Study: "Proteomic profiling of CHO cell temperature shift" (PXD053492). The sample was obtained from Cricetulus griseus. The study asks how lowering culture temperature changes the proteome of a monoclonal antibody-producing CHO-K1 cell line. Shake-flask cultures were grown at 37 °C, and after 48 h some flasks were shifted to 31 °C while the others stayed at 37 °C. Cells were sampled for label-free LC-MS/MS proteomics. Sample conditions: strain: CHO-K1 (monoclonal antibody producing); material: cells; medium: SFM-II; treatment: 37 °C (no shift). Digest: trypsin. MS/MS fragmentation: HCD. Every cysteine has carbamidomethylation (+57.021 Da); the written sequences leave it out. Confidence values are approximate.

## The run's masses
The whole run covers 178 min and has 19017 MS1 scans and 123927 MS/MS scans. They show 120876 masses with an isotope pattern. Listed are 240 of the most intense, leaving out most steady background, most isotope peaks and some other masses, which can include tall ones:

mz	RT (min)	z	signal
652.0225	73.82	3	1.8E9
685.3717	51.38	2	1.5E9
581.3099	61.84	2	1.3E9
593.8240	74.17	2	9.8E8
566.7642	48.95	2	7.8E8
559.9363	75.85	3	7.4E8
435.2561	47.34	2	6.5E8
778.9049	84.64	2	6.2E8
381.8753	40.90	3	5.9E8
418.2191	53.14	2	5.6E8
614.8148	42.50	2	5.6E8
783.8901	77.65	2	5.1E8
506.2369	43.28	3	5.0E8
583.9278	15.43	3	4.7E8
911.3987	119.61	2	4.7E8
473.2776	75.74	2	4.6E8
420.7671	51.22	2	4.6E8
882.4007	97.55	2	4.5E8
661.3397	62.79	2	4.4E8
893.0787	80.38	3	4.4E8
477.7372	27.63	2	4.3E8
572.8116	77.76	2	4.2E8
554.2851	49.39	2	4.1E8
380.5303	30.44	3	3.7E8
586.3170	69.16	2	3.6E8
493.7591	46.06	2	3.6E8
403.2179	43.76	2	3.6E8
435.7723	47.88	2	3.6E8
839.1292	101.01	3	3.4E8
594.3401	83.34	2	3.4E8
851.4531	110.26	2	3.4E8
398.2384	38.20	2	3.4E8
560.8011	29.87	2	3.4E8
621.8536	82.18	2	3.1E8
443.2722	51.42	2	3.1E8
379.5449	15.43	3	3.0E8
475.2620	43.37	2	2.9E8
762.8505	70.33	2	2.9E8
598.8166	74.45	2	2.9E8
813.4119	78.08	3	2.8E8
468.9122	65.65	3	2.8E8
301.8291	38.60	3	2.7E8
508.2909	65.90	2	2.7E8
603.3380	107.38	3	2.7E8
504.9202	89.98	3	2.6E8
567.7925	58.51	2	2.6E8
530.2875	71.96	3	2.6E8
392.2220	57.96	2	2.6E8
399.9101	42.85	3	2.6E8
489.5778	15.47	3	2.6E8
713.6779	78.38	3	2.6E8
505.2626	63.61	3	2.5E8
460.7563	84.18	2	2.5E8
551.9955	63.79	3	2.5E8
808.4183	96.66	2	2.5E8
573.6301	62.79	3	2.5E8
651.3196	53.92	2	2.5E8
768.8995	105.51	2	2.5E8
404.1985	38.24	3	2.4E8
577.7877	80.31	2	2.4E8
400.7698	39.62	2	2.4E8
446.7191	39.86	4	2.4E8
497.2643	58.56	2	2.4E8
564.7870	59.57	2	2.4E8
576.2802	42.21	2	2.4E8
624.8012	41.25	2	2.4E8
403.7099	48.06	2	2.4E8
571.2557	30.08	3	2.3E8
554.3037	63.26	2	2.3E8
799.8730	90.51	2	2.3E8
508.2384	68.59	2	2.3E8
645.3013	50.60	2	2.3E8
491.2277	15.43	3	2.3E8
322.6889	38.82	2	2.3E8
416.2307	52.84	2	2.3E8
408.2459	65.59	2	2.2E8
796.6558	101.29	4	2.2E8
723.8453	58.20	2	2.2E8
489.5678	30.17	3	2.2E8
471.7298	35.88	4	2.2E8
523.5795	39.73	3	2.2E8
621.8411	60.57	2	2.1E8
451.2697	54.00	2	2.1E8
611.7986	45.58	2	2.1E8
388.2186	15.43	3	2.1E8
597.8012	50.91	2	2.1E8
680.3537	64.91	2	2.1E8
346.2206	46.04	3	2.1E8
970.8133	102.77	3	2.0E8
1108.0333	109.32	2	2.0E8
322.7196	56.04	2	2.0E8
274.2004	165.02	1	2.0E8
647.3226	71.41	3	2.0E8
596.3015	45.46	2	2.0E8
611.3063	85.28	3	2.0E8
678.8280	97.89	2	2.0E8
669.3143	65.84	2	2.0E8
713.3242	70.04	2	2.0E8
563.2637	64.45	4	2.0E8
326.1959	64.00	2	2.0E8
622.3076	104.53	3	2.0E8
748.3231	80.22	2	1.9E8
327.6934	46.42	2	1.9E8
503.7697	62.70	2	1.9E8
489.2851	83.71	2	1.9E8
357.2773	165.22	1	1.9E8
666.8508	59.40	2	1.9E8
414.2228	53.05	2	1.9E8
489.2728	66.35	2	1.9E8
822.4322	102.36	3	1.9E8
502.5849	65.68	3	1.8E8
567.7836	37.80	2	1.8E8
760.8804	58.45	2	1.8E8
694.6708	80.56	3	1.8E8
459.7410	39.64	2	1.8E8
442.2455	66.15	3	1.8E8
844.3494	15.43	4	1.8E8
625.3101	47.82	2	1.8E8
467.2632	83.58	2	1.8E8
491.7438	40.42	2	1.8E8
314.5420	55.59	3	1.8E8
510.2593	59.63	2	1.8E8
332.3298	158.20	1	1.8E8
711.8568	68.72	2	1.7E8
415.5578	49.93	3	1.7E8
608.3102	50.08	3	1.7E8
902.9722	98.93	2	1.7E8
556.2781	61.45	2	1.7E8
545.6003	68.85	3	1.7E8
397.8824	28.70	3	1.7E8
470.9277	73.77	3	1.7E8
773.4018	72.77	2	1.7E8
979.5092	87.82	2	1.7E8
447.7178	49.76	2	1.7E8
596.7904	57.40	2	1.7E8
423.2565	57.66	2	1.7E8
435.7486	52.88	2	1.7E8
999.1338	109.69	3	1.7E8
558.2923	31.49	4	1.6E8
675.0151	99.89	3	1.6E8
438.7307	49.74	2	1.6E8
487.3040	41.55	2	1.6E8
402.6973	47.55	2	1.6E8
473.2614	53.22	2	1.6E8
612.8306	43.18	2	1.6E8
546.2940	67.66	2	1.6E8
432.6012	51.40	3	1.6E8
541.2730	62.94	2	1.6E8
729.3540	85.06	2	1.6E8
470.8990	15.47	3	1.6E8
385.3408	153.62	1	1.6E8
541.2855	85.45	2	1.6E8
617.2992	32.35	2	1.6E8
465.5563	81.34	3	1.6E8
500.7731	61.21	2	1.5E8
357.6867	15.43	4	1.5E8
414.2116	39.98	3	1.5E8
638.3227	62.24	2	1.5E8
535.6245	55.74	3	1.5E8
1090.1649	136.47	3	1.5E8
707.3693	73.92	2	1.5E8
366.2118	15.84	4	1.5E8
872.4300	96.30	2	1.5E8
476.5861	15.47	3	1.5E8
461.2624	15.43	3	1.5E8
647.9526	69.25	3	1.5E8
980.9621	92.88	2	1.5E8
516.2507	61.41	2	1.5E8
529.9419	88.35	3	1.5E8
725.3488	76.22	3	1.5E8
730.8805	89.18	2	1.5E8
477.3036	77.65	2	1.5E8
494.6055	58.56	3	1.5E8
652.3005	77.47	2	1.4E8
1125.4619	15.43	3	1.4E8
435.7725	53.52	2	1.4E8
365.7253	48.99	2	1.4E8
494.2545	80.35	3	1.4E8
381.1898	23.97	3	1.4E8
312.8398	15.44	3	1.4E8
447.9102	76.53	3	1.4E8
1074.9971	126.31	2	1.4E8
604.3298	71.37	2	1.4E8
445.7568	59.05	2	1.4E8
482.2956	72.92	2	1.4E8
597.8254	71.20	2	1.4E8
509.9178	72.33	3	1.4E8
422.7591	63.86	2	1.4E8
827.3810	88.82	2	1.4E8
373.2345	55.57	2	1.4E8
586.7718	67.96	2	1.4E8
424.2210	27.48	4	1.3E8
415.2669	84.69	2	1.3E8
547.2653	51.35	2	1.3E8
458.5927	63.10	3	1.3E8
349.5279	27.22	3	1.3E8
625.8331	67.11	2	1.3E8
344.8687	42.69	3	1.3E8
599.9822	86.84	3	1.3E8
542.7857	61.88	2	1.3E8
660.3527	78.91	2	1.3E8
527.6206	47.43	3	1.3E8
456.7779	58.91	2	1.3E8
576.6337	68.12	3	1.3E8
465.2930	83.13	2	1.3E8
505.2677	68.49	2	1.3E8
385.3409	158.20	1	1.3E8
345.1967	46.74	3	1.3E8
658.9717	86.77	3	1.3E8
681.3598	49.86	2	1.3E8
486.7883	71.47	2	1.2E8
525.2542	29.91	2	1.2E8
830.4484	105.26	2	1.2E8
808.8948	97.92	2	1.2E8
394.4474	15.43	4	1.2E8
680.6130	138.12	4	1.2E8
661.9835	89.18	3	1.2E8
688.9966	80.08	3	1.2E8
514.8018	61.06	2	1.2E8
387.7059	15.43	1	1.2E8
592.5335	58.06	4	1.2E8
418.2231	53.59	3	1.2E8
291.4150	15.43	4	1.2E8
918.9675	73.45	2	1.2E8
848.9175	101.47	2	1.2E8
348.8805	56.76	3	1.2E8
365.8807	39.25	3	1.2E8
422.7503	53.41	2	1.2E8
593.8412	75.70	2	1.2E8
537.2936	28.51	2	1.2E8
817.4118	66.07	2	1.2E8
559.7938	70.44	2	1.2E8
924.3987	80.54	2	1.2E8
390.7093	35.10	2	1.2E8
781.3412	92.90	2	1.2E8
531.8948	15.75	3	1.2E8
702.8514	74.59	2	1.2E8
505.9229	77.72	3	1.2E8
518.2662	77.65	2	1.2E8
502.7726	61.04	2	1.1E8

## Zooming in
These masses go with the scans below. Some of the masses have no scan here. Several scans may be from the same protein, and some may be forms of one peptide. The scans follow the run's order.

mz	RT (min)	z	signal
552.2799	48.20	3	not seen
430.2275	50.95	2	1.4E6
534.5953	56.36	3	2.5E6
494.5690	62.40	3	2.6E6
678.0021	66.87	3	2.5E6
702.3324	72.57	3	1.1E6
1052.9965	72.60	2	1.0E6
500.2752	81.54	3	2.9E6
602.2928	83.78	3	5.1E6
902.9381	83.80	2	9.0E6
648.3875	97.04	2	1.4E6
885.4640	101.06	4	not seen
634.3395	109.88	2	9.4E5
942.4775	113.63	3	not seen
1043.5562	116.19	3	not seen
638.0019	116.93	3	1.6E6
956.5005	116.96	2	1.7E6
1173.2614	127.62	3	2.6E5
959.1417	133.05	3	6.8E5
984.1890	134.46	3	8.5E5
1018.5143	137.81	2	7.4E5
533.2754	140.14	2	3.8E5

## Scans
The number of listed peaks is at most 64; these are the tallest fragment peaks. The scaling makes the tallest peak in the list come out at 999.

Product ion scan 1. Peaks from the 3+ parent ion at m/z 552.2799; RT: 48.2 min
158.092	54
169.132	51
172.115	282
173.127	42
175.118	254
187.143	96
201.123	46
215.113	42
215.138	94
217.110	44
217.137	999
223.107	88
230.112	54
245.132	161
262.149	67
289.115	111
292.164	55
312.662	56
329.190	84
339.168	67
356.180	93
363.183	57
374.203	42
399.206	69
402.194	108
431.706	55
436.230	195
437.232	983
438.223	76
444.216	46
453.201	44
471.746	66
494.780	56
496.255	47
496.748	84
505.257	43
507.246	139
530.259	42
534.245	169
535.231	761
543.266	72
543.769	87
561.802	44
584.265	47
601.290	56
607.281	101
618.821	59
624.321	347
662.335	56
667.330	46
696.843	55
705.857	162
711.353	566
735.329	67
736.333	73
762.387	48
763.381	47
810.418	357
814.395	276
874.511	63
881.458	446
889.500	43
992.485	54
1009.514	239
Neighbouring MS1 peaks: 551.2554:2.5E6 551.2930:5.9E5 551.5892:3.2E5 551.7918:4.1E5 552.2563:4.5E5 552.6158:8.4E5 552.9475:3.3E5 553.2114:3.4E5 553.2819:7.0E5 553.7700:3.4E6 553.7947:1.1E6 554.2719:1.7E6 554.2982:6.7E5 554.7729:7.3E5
Matched peaks:
mz,ion
175.118,y1 +R
262.149,y2 +S
399.206,y3 +H
624.321,y5 +PQ
312.662,y5^2+
711.353,y6 +S
356.180,y6^2+
810.418,y7 +V
881.458,y8 +A
1009.514,y9 +Q
505.257,y9^2+
561.802,y10^2+ +L
618.821,y11^2+ +N
662.335,y12^2+ +S
705.857,y13^2+ +S
762.387,y14^2+ +L
245.132,b2 +ML
158.092,y1-NH3
992.485,y9-NH3
496.255,y9-H2O^2+
496.748,y9-NH3^2+
696.843,y13-H2O^2+
217.137,a2
173.127,LS-CO internal
201.123,LS internal
289.115,SSN internal
402.194,LSSN internal
First choice: MLSSNLQAVSPQHSR
Confidence: very high, 99%
From: Mitochondrial antiviral-signaling protein (Mavs, G3H421)

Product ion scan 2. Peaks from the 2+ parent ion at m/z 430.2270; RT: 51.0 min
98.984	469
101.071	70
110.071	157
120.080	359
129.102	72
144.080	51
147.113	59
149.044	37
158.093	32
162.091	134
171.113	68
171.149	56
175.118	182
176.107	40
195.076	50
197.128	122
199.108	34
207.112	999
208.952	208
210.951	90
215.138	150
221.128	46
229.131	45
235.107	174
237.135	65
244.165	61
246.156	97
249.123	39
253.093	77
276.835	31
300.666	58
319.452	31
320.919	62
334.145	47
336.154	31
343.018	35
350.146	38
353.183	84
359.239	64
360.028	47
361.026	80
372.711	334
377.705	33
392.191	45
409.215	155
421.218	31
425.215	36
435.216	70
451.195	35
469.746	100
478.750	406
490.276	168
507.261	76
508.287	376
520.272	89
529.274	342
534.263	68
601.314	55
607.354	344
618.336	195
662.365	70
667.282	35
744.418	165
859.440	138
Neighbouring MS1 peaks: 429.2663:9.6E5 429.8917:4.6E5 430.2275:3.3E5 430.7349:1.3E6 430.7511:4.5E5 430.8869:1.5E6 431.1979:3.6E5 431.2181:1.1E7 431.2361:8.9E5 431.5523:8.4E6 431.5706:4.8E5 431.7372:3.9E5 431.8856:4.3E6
Matched peaks:
mz,ion
175.118,y1 +R
246.156,y2 +A
409.215,y3 +Y
508.287,y4 +V
607.354,y5 +V
744.418,y6 +H
372.711,y6^2+
253.093,b2 +DH
158.093,y1-NH3
229.131,y2-NH3
392.191,y3-NH3
490.276,y4-H2O
421.218,precursor-H2O^2+
859.440,precursor
110.071,immonium H
First choice: DHVVYAR
Confidence: high, 90%
From: Caveolae associated 1 (Cavin1, G3HLX0)

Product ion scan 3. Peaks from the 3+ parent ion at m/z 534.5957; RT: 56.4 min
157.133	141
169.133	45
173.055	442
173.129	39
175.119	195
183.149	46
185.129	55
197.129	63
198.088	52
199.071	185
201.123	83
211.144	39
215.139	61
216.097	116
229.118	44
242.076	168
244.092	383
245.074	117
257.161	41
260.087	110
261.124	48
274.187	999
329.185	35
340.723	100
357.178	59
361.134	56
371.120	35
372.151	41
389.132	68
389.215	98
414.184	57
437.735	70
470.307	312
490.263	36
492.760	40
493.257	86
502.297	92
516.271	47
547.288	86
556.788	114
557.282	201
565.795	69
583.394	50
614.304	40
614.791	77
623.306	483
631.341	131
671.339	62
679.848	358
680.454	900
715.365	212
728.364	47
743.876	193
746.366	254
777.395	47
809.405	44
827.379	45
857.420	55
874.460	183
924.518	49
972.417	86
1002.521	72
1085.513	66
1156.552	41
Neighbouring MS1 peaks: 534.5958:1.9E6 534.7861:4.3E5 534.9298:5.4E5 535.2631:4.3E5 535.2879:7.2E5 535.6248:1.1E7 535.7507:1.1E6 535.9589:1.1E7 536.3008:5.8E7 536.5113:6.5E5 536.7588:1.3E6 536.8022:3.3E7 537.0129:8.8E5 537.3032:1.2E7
Matched peaks: none made
First choice: not identified
Some peaks fit a peptide that may have been co-isolated: GSDEPLPVVR (2+, m/z 534.79): y1 175.119, b3 260.087, y2 274.187, b4 389.132, y4 470.307, y5 583.394, y8 924.518

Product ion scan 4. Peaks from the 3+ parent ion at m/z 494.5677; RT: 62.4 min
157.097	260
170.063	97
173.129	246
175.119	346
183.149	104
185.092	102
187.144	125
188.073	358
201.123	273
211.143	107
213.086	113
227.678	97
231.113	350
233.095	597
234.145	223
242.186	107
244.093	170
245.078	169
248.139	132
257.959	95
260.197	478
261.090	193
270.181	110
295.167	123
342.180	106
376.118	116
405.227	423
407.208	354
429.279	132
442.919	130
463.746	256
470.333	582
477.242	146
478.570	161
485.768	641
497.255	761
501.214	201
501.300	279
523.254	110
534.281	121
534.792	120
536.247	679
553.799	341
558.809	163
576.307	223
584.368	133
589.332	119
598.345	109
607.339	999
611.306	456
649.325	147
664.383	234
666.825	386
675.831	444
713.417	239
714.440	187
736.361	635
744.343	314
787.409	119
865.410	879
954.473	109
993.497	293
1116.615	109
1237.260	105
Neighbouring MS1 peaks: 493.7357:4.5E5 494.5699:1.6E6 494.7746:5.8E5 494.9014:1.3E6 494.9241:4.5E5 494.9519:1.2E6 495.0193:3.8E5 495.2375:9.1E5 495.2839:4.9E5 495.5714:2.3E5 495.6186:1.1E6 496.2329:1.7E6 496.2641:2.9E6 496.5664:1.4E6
Matched peaks:
mz,ion
175.119,y1 +R
407.208,y3 +TM
536.247,y4 +E
649.325,y5 +I
736.361,y6 +S
865.410,y7 +E
993.497,y8 +K
497.255,y8^2+
553.799,y9^2+ +I
611.306,y10^2+ +D
675.831,y11^2+ +E
261.090,b2 +ME
376.118,b3 +D
666.825,y11-H2O^2+
233.095,a2
First choice: MEDIKESIETMR
Confidence: very high, 99%
From: Transmembrane p24 trafficking protein 1 (A0A8C2MNP6)

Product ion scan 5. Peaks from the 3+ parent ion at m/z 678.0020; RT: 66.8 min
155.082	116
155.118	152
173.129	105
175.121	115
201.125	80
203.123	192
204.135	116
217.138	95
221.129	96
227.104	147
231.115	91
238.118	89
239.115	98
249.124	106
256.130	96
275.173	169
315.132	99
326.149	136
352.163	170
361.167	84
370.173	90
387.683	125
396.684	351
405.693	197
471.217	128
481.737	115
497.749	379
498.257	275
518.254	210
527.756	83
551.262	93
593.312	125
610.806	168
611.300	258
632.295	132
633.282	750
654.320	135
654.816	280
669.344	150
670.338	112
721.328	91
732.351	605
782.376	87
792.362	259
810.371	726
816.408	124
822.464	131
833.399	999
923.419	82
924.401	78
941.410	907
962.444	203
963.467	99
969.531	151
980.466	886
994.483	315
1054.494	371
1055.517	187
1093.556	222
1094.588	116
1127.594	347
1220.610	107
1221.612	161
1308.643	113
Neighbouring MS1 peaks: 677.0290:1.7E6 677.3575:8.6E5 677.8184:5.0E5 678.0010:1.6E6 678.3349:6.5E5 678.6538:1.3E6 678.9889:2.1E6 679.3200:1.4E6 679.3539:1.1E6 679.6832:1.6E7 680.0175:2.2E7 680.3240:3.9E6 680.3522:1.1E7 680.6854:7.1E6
Matched peaks:
mz,ion
175.121,y1 +R
669.344,y5
994.483,y8 +PEV
497.749,y8^2+
1220.610,y10 +PE
610.806,y10^2+
654.320,y11^2+ +S
155.082,b2 +GP
256.130,b3 +T
238.118,b3-H2O
1221.612,y10 M+1
First choice: GPTEQLVSPEPEVHDIER
Confidence: high, 90%
From: Protein phosphatase 1A (Ppm1a, A0A9J7G243)

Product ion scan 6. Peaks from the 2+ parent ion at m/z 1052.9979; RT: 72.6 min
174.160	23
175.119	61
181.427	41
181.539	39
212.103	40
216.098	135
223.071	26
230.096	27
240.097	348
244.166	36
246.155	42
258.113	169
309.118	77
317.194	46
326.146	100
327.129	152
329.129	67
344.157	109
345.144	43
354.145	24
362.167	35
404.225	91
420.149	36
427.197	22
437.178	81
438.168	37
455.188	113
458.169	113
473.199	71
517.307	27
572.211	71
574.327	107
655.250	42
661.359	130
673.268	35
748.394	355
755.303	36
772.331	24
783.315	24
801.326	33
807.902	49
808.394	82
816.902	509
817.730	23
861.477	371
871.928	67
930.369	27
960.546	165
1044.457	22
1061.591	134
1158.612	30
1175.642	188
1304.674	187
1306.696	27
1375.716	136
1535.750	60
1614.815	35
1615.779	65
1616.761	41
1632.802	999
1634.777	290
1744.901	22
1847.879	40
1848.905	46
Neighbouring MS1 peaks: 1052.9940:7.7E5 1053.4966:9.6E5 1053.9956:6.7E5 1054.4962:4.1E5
Matched peaks:
mz,ion
175.119,y1 +R
246.155,y2 +A
317.194,y3 +A
404.225,y4 +S
517.307,y5 +L
574.327,y6 +G
661.359,y7 +S
748.394,y8 +S
861.477,y9 +L
960.546,y10 +V
1061.591,y11 +T
1175.642,y12 +N
1304.674,y13 +E
1375.716,y14 +A
1535.750,y15 +C
1632.802,y16 +P
816.902,y16^2+
1847.879,y18 +SQ
258.113,b2 +EQ
345.144,b3 +S
473.199,b4 +Q
801.326,b7 +PCA
930.369,b8 +E
1158.612,y12-NH3
1614.815,y16-H2O
1615.779,y16-NH3
807.902,y16-H2O^2+
808.394,y16-NH3^2+
871.928,y17-H2O^2+
240.097,b2-H2O
327.129,b3-H2O
455.188,b4-H2O
783.315,b7-H2O
216.098,QS internal
326.146,QSQ-H2O internal
329.129,PCA internal
344.157,QSQ internal
458.169,PCAE internal
572.211,PCAEN internal
First choice: EQSQPCAENTVLSSGLSAAR
Confidence: very high, 99%
From: Casein kinase II subunit alpha (Csnk2a2, A0A8C2LCN7)

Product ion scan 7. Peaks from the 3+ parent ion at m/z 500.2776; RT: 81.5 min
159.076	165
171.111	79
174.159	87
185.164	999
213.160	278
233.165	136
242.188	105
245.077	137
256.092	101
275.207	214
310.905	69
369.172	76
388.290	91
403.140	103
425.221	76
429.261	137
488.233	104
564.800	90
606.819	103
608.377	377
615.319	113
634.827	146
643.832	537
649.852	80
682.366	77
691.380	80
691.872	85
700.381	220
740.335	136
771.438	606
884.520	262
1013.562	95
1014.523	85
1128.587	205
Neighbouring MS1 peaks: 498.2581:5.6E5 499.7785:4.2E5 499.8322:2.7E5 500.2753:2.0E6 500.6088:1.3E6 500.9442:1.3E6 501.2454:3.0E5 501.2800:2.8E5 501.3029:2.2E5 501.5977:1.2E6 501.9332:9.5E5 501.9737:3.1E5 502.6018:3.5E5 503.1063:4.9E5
Matched peaks:
mz,ion
275.207,y2 +KK
388.290,y3 +L
608.377,y5 +GY
771.438,y6 +Y
884.520,y7 +L
1013.562,y8 +E
1128.587,y9 +D
564.800,y9^2+
615.319,y10^2+ +T
643.832,y11^2+ +G
700.381,y12^2+ +L
213.160,b2 +VL
634.827,y11-H2O^2+
185.164,a2
242.188,a3
159.076,GT internal
171.111,LG internal
245.077,DE internal
First choice: VLGTDELYGYLKK
Confidence: very high, 99%
From: Casein kinase II subunit alpha (Csnk2a2, A0A8C2LCN7)

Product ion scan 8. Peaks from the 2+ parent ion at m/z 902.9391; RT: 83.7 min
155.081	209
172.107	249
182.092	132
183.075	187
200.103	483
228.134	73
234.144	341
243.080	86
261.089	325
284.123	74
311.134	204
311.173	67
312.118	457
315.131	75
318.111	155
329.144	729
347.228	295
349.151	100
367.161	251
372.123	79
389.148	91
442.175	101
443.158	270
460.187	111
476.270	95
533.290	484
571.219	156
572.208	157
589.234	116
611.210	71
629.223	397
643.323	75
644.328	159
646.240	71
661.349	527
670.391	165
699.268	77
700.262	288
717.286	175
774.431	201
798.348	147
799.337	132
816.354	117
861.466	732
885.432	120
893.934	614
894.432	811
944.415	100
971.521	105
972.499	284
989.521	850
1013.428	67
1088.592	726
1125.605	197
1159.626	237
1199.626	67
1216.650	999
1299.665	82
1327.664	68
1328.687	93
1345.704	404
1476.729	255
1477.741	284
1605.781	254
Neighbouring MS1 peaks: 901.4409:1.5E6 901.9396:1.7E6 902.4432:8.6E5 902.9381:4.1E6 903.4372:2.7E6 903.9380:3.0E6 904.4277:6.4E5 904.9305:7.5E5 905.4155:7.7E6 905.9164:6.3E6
Matched peaks:
mz,ion
234.144,y2 +SK
347.228,y3 +L
476.270,y4 +E
533.290,y5 +G
661.349,y6 +Q
774.431,y7 +I
861.466,y8 +S
989.521,y9 +Q
1088.592,y10 +V
1159.626,y11 +A
1216.650,y12 +G
1345.704,y13 +E
1476.729,y14 +M
1605.781,y15 +E
200.103,b2 +QA
329.144,b3 +E
460.187,b4 +M
589.234,b5 +E
646.240,b6 +G
717.286,b7 +A
816.354,b8 +V
944.415,b9 +Q
644.328,y6-NH3
971.521,y9-H2O
972.499,y9-NH3
1199.626,y12-NH3
182.092,b2-H2O
183.075,b2-NH3
311.134,b3-H2O
312.118,b3-NH3
442.175,b4-H2O
443.158,b4-NH3
571.219,b5-H2O
572.208,b5-NH3
629.223,b6-NH3
699.268,b7-H2O
700.262,b7-NH3
798.348,b8-H2O
1013.428,b10-H2O
172.107,a2
893.934,precursor-H2O^2+
894.432,precursor-NH3^2+
228.134,VQ internal
243.080,EM-H2O internal
261.089,EM internal
315.131,QGE internal
318.111,MEG internal
389.148,MEGA internal
1477.741,y14 M+1
First choice: QAEMEGAVQSIQGELSK
Confidence: very high, 99%
From: Caveolae associated 1 (Cavin1, G3HLX0)

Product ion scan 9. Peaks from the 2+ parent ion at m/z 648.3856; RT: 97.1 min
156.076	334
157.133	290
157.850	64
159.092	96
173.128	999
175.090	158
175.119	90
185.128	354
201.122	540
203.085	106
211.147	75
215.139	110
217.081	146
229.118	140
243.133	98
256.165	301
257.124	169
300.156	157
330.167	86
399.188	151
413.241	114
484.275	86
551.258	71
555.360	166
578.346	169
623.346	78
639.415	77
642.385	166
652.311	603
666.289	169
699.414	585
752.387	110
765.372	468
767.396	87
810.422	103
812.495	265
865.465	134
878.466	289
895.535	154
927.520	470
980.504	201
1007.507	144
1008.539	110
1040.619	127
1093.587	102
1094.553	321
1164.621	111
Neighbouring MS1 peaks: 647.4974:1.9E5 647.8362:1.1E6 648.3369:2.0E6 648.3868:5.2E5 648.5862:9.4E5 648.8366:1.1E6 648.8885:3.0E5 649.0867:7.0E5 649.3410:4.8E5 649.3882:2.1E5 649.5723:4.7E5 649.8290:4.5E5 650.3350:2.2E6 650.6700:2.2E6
Matched peaks:
mz,ion
175.119,y1 +R
555.360,y5
642.385,y6 +S
699.414,y7 +G
812.495,y8 +L
927.520,y9 +D
1040.619,y10 +L
185.128,b2 +AL
256.165,b3 +A
484.275,b5 +LD
157.133,a2
300.156,ALD internal
413.241,LALD internal
First choice: ALALDLGSPAVLR
Confidence: very high, 99%
From: Rho guanine nucleotide exchange factor 40 (H671_1g2249, A0A061IP88)

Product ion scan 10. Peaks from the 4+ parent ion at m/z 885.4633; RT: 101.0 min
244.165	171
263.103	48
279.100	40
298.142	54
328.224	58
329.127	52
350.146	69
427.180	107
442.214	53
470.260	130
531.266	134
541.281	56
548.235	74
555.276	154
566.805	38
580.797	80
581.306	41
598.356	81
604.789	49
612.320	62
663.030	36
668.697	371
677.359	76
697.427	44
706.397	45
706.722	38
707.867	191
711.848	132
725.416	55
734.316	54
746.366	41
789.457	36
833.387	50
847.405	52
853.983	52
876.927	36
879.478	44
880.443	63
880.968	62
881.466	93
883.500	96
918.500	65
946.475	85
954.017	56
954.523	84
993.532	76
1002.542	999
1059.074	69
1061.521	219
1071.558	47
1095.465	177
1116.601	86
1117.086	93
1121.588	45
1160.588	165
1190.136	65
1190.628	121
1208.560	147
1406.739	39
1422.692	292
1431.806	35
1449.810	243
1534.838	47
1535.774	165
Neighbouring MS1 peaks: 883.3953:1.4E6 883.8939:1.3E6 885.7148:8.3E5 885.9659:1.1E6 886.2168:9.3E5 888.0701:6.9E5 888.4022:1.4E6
Matched peaks:
mz,ion
244.165,y2 +PK
470.260,y4 +PE
598.356,y5 +K
697.427,y6 +V
883.500,y7 +W
1449.810,y12
725.416,y12^2+
789.457,y13^2+ +K
853.983,y14^2+ +E
918.500,y15^2+ +E
954.017,y16^2+ +A
1002.542,y17^2+ +P
668.697,y17^3+
1059.074,y18^2+ +I
706.397,y18^3+
1116.601,y19^2+ +D
1190.136,y20^2+ +F
328.224,b3 +TIL
677.359,b6 +PHD
1061.521,b10
531.266,b10^2+
1160.588,b11 +V
580.797,b11^2+
1422.692,b13 +FD
711.848,b13^2+
1535.774,b14 +I
1431.806,y12-H2O
880.968,precursor-H2O^4+
263.103,FD internal
298.142,PAE internal
350.146,PHD internal
427.180,PAEE internal
555.276,PAEEK internal
954.523,y16^2+ M+1
1190.628,y20^2+ M+1
First choice: TILPHDPTADVFDIPAEEKPVEIQWVKPEPK
Confidence: very high, 99%
From: Ribosome biogenesis protein BRX1 homolog (Brix1, G3HKF6)

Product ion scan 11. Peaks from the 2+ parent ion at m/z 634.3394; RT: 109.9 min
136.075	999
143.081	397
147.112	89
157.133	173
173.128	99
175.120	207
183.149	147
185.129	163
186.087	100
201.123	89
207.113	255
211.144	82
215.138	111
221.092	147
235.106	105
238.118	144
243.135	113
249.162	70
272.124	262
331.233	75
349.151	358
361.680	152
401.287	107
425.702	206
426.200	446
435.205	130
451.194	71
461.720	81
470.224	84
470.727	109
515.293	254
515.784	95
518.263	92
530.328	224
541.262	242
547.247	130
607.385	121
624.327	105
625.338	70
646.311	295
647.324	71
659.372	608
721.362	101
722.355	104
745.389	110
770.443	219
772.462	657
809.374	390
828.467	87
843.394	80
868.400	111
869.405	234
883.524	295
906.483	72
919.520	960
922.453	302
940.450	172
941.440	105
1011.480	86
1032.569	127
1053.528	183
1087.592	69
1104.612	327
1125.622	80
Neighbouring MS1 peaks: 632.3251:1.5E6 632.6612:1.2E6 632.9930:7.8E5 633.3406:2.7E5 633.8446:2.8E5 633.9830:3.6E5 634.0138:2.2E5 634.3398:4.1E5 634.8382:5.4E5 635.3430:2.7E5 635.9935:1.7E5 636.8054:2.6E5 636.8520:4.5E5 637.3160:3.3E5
Matched peaks:
mz,ion
175.120,y1 +R
401.287,y3 +LL
530.328,y4 +E
659.372,y5 +E
772.462,y6 +L
919.520,y7 +F
1104.612,y9 +GQ
221.092,b2 +YG
349.151,b3 +Q
515.293,y8-H2O^2+
515.784,y8-NH3^2+
1087.592,y9-NH3
625.338,precursor-H2O^2+
518.263,QFLE internal
136.075,immonium Y
First choice: YGQFLEELLR
Confidence: high, 90%
From: Rho guanine nucleotide exchange factor 40 (H671_1g2249, A0A061IP88)

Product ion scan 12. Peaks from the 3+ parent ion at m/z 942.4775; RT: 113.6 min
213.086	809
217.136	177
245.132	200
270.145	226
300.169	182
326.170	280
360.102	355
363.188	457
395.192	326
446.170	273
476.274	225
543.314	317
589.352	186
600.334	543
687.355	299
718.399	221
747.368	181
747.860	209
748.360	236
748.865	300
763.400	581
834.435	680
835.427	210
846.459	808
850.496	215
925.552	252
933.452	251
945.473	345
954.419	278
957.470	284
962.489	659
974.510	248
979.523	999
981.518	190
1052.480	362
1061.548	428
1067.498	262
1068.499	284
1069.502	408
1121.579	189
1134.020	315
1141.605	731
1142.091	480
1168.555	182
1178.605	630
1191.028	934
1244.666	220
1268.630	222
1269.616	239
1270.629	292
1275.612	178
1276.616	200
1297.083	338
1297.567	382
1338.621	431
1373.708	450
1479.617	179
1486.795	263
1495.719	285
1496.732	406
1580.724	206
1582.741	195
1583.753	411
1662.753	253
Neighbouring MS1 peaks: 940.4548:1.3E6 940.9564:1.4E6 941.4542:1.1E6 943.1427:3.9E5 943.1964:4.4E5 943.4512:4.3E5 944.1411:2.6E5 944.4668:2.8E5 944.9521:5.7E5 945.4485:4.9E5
Matched peaks:
mz,ion
363.188,y3 +SEK
476.274,y4 +L
589.352,y5 +L
718.399,y6 +E
846.459,y8 +GA
974.510,y9 +Q
1121.579,y10 +F
1178.605,y11 +G
1338.621,y12 +C
1052.480,y19^2+
245.132,b2 +LM
850.496,b7
979.523,b8 +E
1244.666,b11 +PPA
1373.708,b12 +E
687.355,b12^2+
1486.795,b13 +L
957.470,y9-NH3
1168.555,y21-H2O^2+
217.136,a2
395.192,EPPA internal
First choice: LMILIHEEPPAELCGFQGAELLSEK via the M+1 peak
Confidence: very high, 99%
From: Rho guanine nucleotide exchange factor 40 (H671_1g2249, A0A061IP88)

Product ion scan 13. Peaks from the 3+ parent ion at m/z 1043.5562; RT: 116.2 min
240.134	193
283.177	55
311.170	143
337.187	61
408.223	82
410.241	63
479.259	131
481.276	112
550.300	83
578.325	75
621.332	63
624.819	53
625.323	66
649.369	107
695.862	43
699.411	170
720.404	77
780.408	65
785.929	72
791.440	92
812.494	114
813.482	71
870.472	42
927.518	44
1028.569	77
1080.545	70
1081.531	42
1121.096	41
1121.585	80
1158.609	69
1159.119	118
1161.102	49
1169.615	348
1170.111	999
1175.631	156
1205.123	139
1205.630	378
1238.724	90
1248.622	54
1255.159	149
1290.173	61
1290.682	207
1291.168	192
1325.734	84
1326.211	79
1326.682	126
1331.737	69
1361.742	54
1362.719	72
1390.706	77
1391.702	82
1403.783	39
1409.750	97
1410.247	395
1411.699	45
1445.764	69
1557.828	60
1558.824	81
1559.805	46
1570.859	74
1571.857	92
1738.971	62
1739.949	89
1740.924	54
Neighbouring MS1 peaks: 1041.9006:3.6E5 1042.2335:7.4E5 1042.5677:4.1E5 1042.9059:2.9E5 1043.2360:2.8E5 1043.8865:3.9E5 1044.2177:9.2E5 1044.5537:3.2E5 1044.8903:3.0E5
Matched peaks: none made
First choice: not identified

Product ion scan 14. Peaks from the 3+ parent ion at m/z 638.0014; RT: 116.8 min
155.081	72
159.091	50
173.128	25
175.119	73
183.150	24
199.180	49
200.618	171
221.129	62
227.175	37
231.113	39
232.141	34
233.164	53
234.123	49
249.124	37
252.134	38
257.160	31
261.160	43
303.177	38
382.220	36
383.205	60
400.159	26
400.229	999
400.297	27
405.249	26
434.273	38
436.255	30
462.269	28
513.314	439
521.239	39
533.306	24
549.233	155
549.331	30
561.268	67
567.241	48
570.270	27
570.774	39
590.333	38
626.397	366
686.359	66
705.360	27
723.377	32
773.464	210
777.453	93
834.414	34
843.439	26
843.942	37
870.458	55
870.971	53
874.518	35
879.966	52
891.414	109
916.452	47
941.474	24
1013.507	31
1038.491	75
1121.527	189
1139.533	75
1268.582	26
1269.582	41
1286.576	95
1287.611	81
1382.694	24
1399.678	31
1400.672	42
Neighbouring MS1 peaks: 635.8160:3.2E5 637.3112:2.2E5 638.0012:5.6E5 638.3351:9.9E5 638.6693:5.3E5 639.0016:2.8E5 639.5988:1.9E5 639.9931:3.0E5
Matched peaks:
mz,ion
175.119,y1 +R
232.141,y2 +G
303.177,y3 +A
400.229,y4 +P
200.618,y4^2+
513.314,y5 +L
257.160,y5^2+
626.397,y6 +L
773.464,y7 +F
874.518,y8 +T
155.081,b2 +GP
252.134,b3 +P
462.269,b5 +PI
590.333,b6 +Q
705.360,b7 +D
891.414,b9 +GE
1038.491,b10 +F
1139.533,b11 +T
1399.678,b13 +FL
382.220,y4-H2O
383.205,y4-NH3
870.458,y16-H2O^2+
234.123,b3-H2O
1121.527,b11-H2O
1268.582,b12-H2O
1269.582,b12-NH3
434.273,a5
199.180,LL-CO internal
221.129,FT-CO internal
227.175,LL internal
231.113,FT-H2O internal
233.164,FL-CO internal
249.124,FT internal
261.160,FL internal
405.249,PPPI internal
436.255,PPIQ internal
533.306,PPPIQ internal
1400.672,b13 M+1
First choice: GPPPIQDGEFTFLLPAGR
Confidence: very high, 99%
From: Transmembrane p24 trafficking protein 1 (A0A8C2MNP6)

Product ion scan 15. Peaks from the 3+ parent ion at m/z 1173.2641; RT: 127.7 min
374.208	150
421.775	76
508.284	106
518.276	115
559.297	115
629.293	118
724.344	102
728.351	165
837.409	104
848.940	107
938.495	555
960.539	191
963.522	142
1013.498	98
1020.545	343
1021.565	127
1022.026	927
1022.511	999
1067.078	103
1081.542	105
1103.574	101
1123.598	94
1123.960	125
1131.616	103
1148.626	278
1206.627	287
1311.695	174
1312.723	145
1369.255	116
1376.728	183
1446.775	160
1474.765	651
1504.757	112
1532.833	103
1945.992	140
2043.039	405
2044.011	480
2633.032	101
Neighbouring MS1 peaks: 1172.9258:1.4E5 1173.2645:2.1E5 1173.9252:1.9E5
Matched peaks:
mz,ion
508.284,y4
963.522,y9
1020.545,y10 +G
1206.627,y11 +W
1376.728,y13 +GL
1945.992,y18
2043.039,y19 +P
1022.026,y19^2+
629.293,b5
728.351,b6 +V
938.495,b8 +PI
518.276,b9^2+ +P
1148.626,b10 +I
1311.695,b11 +Y
1474.765,b12 +Y
1013.498,y19-NH3^2+
1131.616,b10-NH3
374.208,PIY internal
First choice: ERVEDVPIPIYYPPESQQGLWGGEGVILGYR via the M+1 peak
Confidence: high, 85%
From: Large ribosomal subunit protein bL28m (Mrpl28, G3HBS6)

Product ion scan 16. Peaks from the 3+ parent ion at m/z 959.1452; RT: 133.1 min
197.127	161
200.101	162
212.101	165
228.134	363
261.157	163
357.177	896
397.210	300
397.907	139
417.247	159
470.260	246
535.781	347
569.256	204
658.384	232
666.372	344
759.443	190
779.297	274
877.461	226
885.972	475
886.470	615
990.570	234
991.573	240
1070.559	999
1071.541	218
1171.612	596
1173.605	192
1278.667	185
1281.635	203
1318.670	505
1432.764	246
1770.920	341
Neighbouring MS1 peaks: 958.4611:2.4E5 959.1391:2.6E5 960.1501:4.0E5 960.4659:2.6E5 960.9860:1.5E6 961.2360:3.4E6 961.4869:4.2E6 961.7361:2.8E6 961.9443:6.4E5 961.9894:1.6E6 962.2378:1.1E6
Matched peaks:
mz,ion
261.157,y2 +NK
417.247,y4 +GV
658.384,y6 +LQ
1070.559,y9 +PEW
535.781,y9^2+
1171.612,y10 +T
1318.670,y11 +F
228.134,b2 +VQ
357.177,b3 +E
470.260,b4 +L
666.372,b6 +PV
1281.635,b12
197.127,PV internal
First choice: VQELPVPSEACAYLFTPEWLQGVNK
Confidence: high, 90%
From: Rho guanine nucleotide exchange factor 40 (H671_1g2249, A0A061IP88)

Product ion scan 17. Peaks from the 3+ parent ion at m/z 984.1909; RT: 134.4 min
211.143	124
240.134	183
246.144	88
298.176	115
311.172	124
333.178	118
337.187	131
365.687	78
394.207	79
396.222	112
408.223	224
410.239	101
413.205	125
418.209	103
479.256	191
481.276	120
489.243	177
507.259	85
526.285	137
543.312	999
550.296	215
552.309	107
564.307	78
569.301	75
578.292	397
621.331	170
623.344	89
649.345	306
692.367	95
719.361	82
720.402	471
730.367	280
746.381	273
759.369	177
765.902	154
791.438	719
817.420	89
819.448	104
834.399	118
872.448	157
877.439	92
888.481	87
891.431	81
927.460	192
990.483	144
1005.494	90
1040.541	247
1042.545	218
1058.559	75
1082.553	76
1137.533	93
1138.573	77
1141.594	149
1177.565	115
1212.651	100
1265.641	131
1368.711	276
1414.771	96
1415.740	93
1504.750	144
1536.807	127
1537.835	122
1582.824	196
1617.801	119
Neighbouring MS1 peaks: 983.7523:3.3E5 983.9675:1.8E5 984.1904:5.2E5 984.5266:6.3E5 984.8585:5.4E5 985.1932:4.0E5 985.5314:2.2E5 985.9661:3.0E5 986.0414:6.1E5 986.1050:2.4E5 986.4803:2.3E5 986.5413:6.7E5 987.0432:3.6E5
Matched peaks:
mz,ion
246.144,y2 +NI
333.178,y3 +S
543.312,y5 +PI
1414.771,y14
1582.824,y16 +PA
240.134,b3 +AAP
311.172,b4 +A
408.223,b5 +P
479.256,b6 +A
550.296,b7 +A
621.331,b8 +A
720.402,b9 +V
791.438,b10 +A
888.481,b11 +P
1368.711,b17
1536.807,b19 +PA
526.285,y5-NH3
211.143,IP internal
298.176,PIS internal
337.187,APAP internal
396.222,PAAGV internal
410.239,PAAAV internal
481.276,PAAAVA internal
First choice: AAPAPAAAVAPPGPSAAPAPAAGVFTDIPISNI
Confidence: high, 90%
From: Acetyltransferase component of pyruvate dehydrogenase complex (Dlat, G3H2H5)

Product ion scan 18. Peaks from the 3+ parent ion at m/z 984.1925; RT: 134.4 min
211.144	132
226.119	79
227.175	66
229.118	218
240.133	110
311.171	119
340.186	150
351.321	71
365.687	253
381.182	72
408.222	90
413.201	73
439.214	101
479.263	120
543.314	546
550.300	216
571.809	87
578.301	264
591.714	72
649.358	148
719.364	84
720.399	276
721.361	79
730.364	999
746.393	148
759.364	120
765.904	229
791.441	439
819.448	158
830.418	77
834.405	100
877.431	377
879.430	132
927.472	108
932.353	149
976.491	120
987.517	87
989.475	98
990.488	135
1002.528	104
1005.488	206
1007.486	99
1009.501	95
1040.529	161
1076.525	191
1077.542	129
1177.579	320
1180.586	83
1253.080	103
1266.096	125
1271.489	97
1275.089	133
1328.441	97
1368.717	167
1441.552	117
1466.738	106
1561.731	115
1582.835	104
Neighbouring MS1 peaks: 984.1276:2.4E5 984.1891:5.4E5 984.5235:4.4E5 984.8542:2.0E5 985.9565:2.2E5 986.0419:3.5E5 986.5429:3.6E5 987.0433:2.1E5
The same precursor as scan 17 and at about the same time. The peaks in common include scan 17's b5, b6, b7, b9, b10, b17, y5 and y16.
Matched peaks:
mz,ion
543.314,y5
1582.835,y16
240.133,b3 +AAP
311.171,b4 +A
408.222,b5 +P
479.263,b6 +A
550.300,b7 +A
720.399,b9 +AV
791.441,b10 +A
1368.717,b17
229.118,y2-NH3
1002.528,y9-NH3
First choice: AAPAPAAAVAPPGPSAAPAPAAGVFTDIPISNI
Confidence: high, 90%
From: Acetyltransferase component of pyruvate dehydrogenase complex (Dlat, G3H2H5)

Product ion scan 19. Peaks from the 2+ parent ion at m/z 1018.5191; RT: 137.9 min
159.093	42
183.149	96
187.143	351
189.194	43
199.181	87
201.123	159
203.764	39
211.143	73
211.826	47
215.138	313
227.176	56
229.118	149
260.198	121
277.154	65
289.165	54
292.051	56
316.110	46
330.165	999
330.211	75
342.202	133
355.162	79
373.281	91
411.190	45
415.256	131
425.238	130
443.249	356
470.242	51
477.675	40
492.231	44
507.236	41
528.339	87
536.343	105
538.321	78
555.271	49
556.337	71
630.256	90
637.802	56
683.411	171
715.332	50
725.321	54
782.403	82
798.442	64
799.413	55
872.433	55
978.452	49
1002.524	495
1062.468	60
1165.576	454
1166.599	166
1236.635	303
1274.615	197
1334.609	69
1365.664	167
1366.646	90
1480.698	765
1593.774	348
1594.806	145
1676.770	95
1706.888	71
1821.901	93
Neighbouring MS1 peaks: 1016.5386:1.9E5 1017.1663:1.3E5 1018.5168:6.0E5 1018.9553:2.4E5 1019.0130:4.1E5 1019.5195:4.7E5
Matched peaks:
mz,ion
260.198,y2 +LK
373.281,y3 +I
536.343,y4 +Y
683.411,y5 +F
798.442,y6 +D
1002.524,y8 +GF
1165.576,y9 +Y
1236.635,y10 +A
1365.664,y11 +E
1480.698,y12 +D
1593.774,y13 +I
1706.888,y14 +L
1821.901,y15 +D
215.138,b2 +TL
330.165,b3 +D
443.249,b4 +L
556.337,b5 +I
425.238,b4-H2O
538.321,b5-H2O
782.403,b7-H2O
187.143,a2
415.256,a4
528.339,a5
199.181,LI-CO internal
201.123,LD-CO internal
227.176,LI internal
229.118,LD internal
277.154,YI internal
342.202,LDL internal
First choice: TLDLIDEAYGFDFYILK
Confidence: very high, 99%
From: Large ribosomal subunit protein bL28m (Mrpl28, G3HBS6)

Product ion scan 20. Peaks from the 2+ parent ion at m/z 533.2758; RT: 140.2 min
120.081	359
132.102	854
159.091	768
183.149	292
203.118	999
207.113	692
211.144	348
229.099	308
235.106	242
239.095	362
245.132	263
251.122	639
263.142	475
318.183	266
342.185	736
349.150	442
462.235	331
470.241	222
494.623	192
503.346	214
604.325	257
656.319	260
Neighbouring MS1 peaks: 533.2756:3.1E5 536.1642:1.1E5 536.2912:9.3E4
Matched peaks:
mz,ion
132.102,y1 +L
263.142,y2 +M
604.325,y5 +PML
235.106,b2 +SF
349.150,b3 +N
462.235,b4 +L
245.132,y2-H2O
207.113,a2
342.185,LPM internal
120.081,immonium F
First choice: SFNLPMLML
Confidence: very high, 99%
From: Histone deacetylase 1 (Hdac1, G3H942)

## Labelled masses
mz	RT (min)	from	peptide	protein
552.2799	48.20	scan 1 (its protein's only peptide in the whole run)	MLSSNLQAVSPQHSR	Mavs (rests on one peptide)
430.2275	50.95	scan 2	DHVVYAR	Cavin1
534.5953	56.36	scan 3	unlabelled	-
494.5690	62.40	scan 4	MEDIKESIETMR	Transmembrane p24 trafficking protein 1 (A0A8C2MNP6)
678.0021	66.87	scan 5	GPTEQLVSPEPEVHDIER	Ppm1a
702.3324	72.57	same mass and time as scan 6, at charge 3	EQSQPCAENTVLSSGLSAAR	Csnk2a2
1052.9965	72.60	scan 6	EQSQPCAENTVLSSGLSAAR	Csnk2a2
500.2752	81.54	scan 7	VLGTDELYGYLKK	Csnk2a2
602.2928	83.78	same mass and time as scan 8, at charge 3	QAEMEGAVQSIQGELSK	Cavin1
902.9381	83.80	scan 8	QAEMEGAVQSIQGELSK	Cavin1
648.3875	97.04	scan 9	ALALDLGSPAVLR	Rho guanine nucleotide exchange factor 40 (A0A061IP88)
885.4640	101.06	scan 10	TILPHDPTADVFDIPAEEKPVEIQWVKPEPK	Brix1
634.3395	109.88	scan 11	YGQFLEELLR	Rho guanine nucleotide exchange factor 40 (A0A061IP88)
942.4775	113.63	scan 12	LMILIHEEPPAELCGFQGAELLSEK via the M+1 peak	Rho guanine nucleotide exchange factor 40 (A0A061IP88)
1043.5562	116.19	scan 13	unlabelled	-
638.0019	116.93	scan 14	GPPPIQDGEFTFLLPAGR	Transmembrane p24 trafficking protein 1 (A0A8C2MNP6)
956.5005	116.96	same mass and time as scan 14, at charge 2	GPPPIQDGEFTFLLPAGR	Transmembrane p24 trafficking protein 1 (A0A8C2MNP6)
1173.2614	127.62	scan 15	ERVEDVPIPIYYPPESQQGLWGGEGVILGYR via the M+1 peak	Mrpl28
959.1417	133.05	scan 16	VQELPVPSEACAYLFTPEWLQGVNK	Rho guanine nucleotide exchange factor 40 (A0A061IP88)
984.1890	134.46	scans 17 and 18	AAPAPAAAVAPPGPSAAPAPAAGVFTDIPISNI	Dlat
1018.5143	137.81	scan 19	TLDLIDEAYGFDFYILK	Mrpl28
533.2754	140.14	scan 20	SFNLPMLML	Hdac1

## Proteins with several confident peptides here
- Scans 2 and 8: 2 peptides of Caveolae associated 1 (Cavin1, G3HLX0). These scans cover residues 81-97 and 305-311 of its 391 residues.
- Scans 4 and 14: 2 peptides of Transmembrane p24 trafficking protein 1 (A0A8C2MNP6). These scans cover residues 25-42 and 151-162 of its 227 residues.
- Scans 6 and 7: 2 peptides of Casein kinase II subunit alpha (Csnk2a2, A0A8C2LCN7). These scans cover residues 249-261 and 331-350 of its 350 residues.
- Scans 9, 11, 12 and 16: 4 peptides of Rho guanine nucleotide exchange factor 40 (H671_1g2249, A0A061IP88). These scans cover residues 131-155, 619-643, 920-932 and 1210-1219 of its 1522 residues.
- Scans 15 and 19: 2 peptides of Large ribosomal subunit protein bL28m (Mrpl28, G3HBS6). These scans cover residues 60-90 and 131-147 of its 257 residues.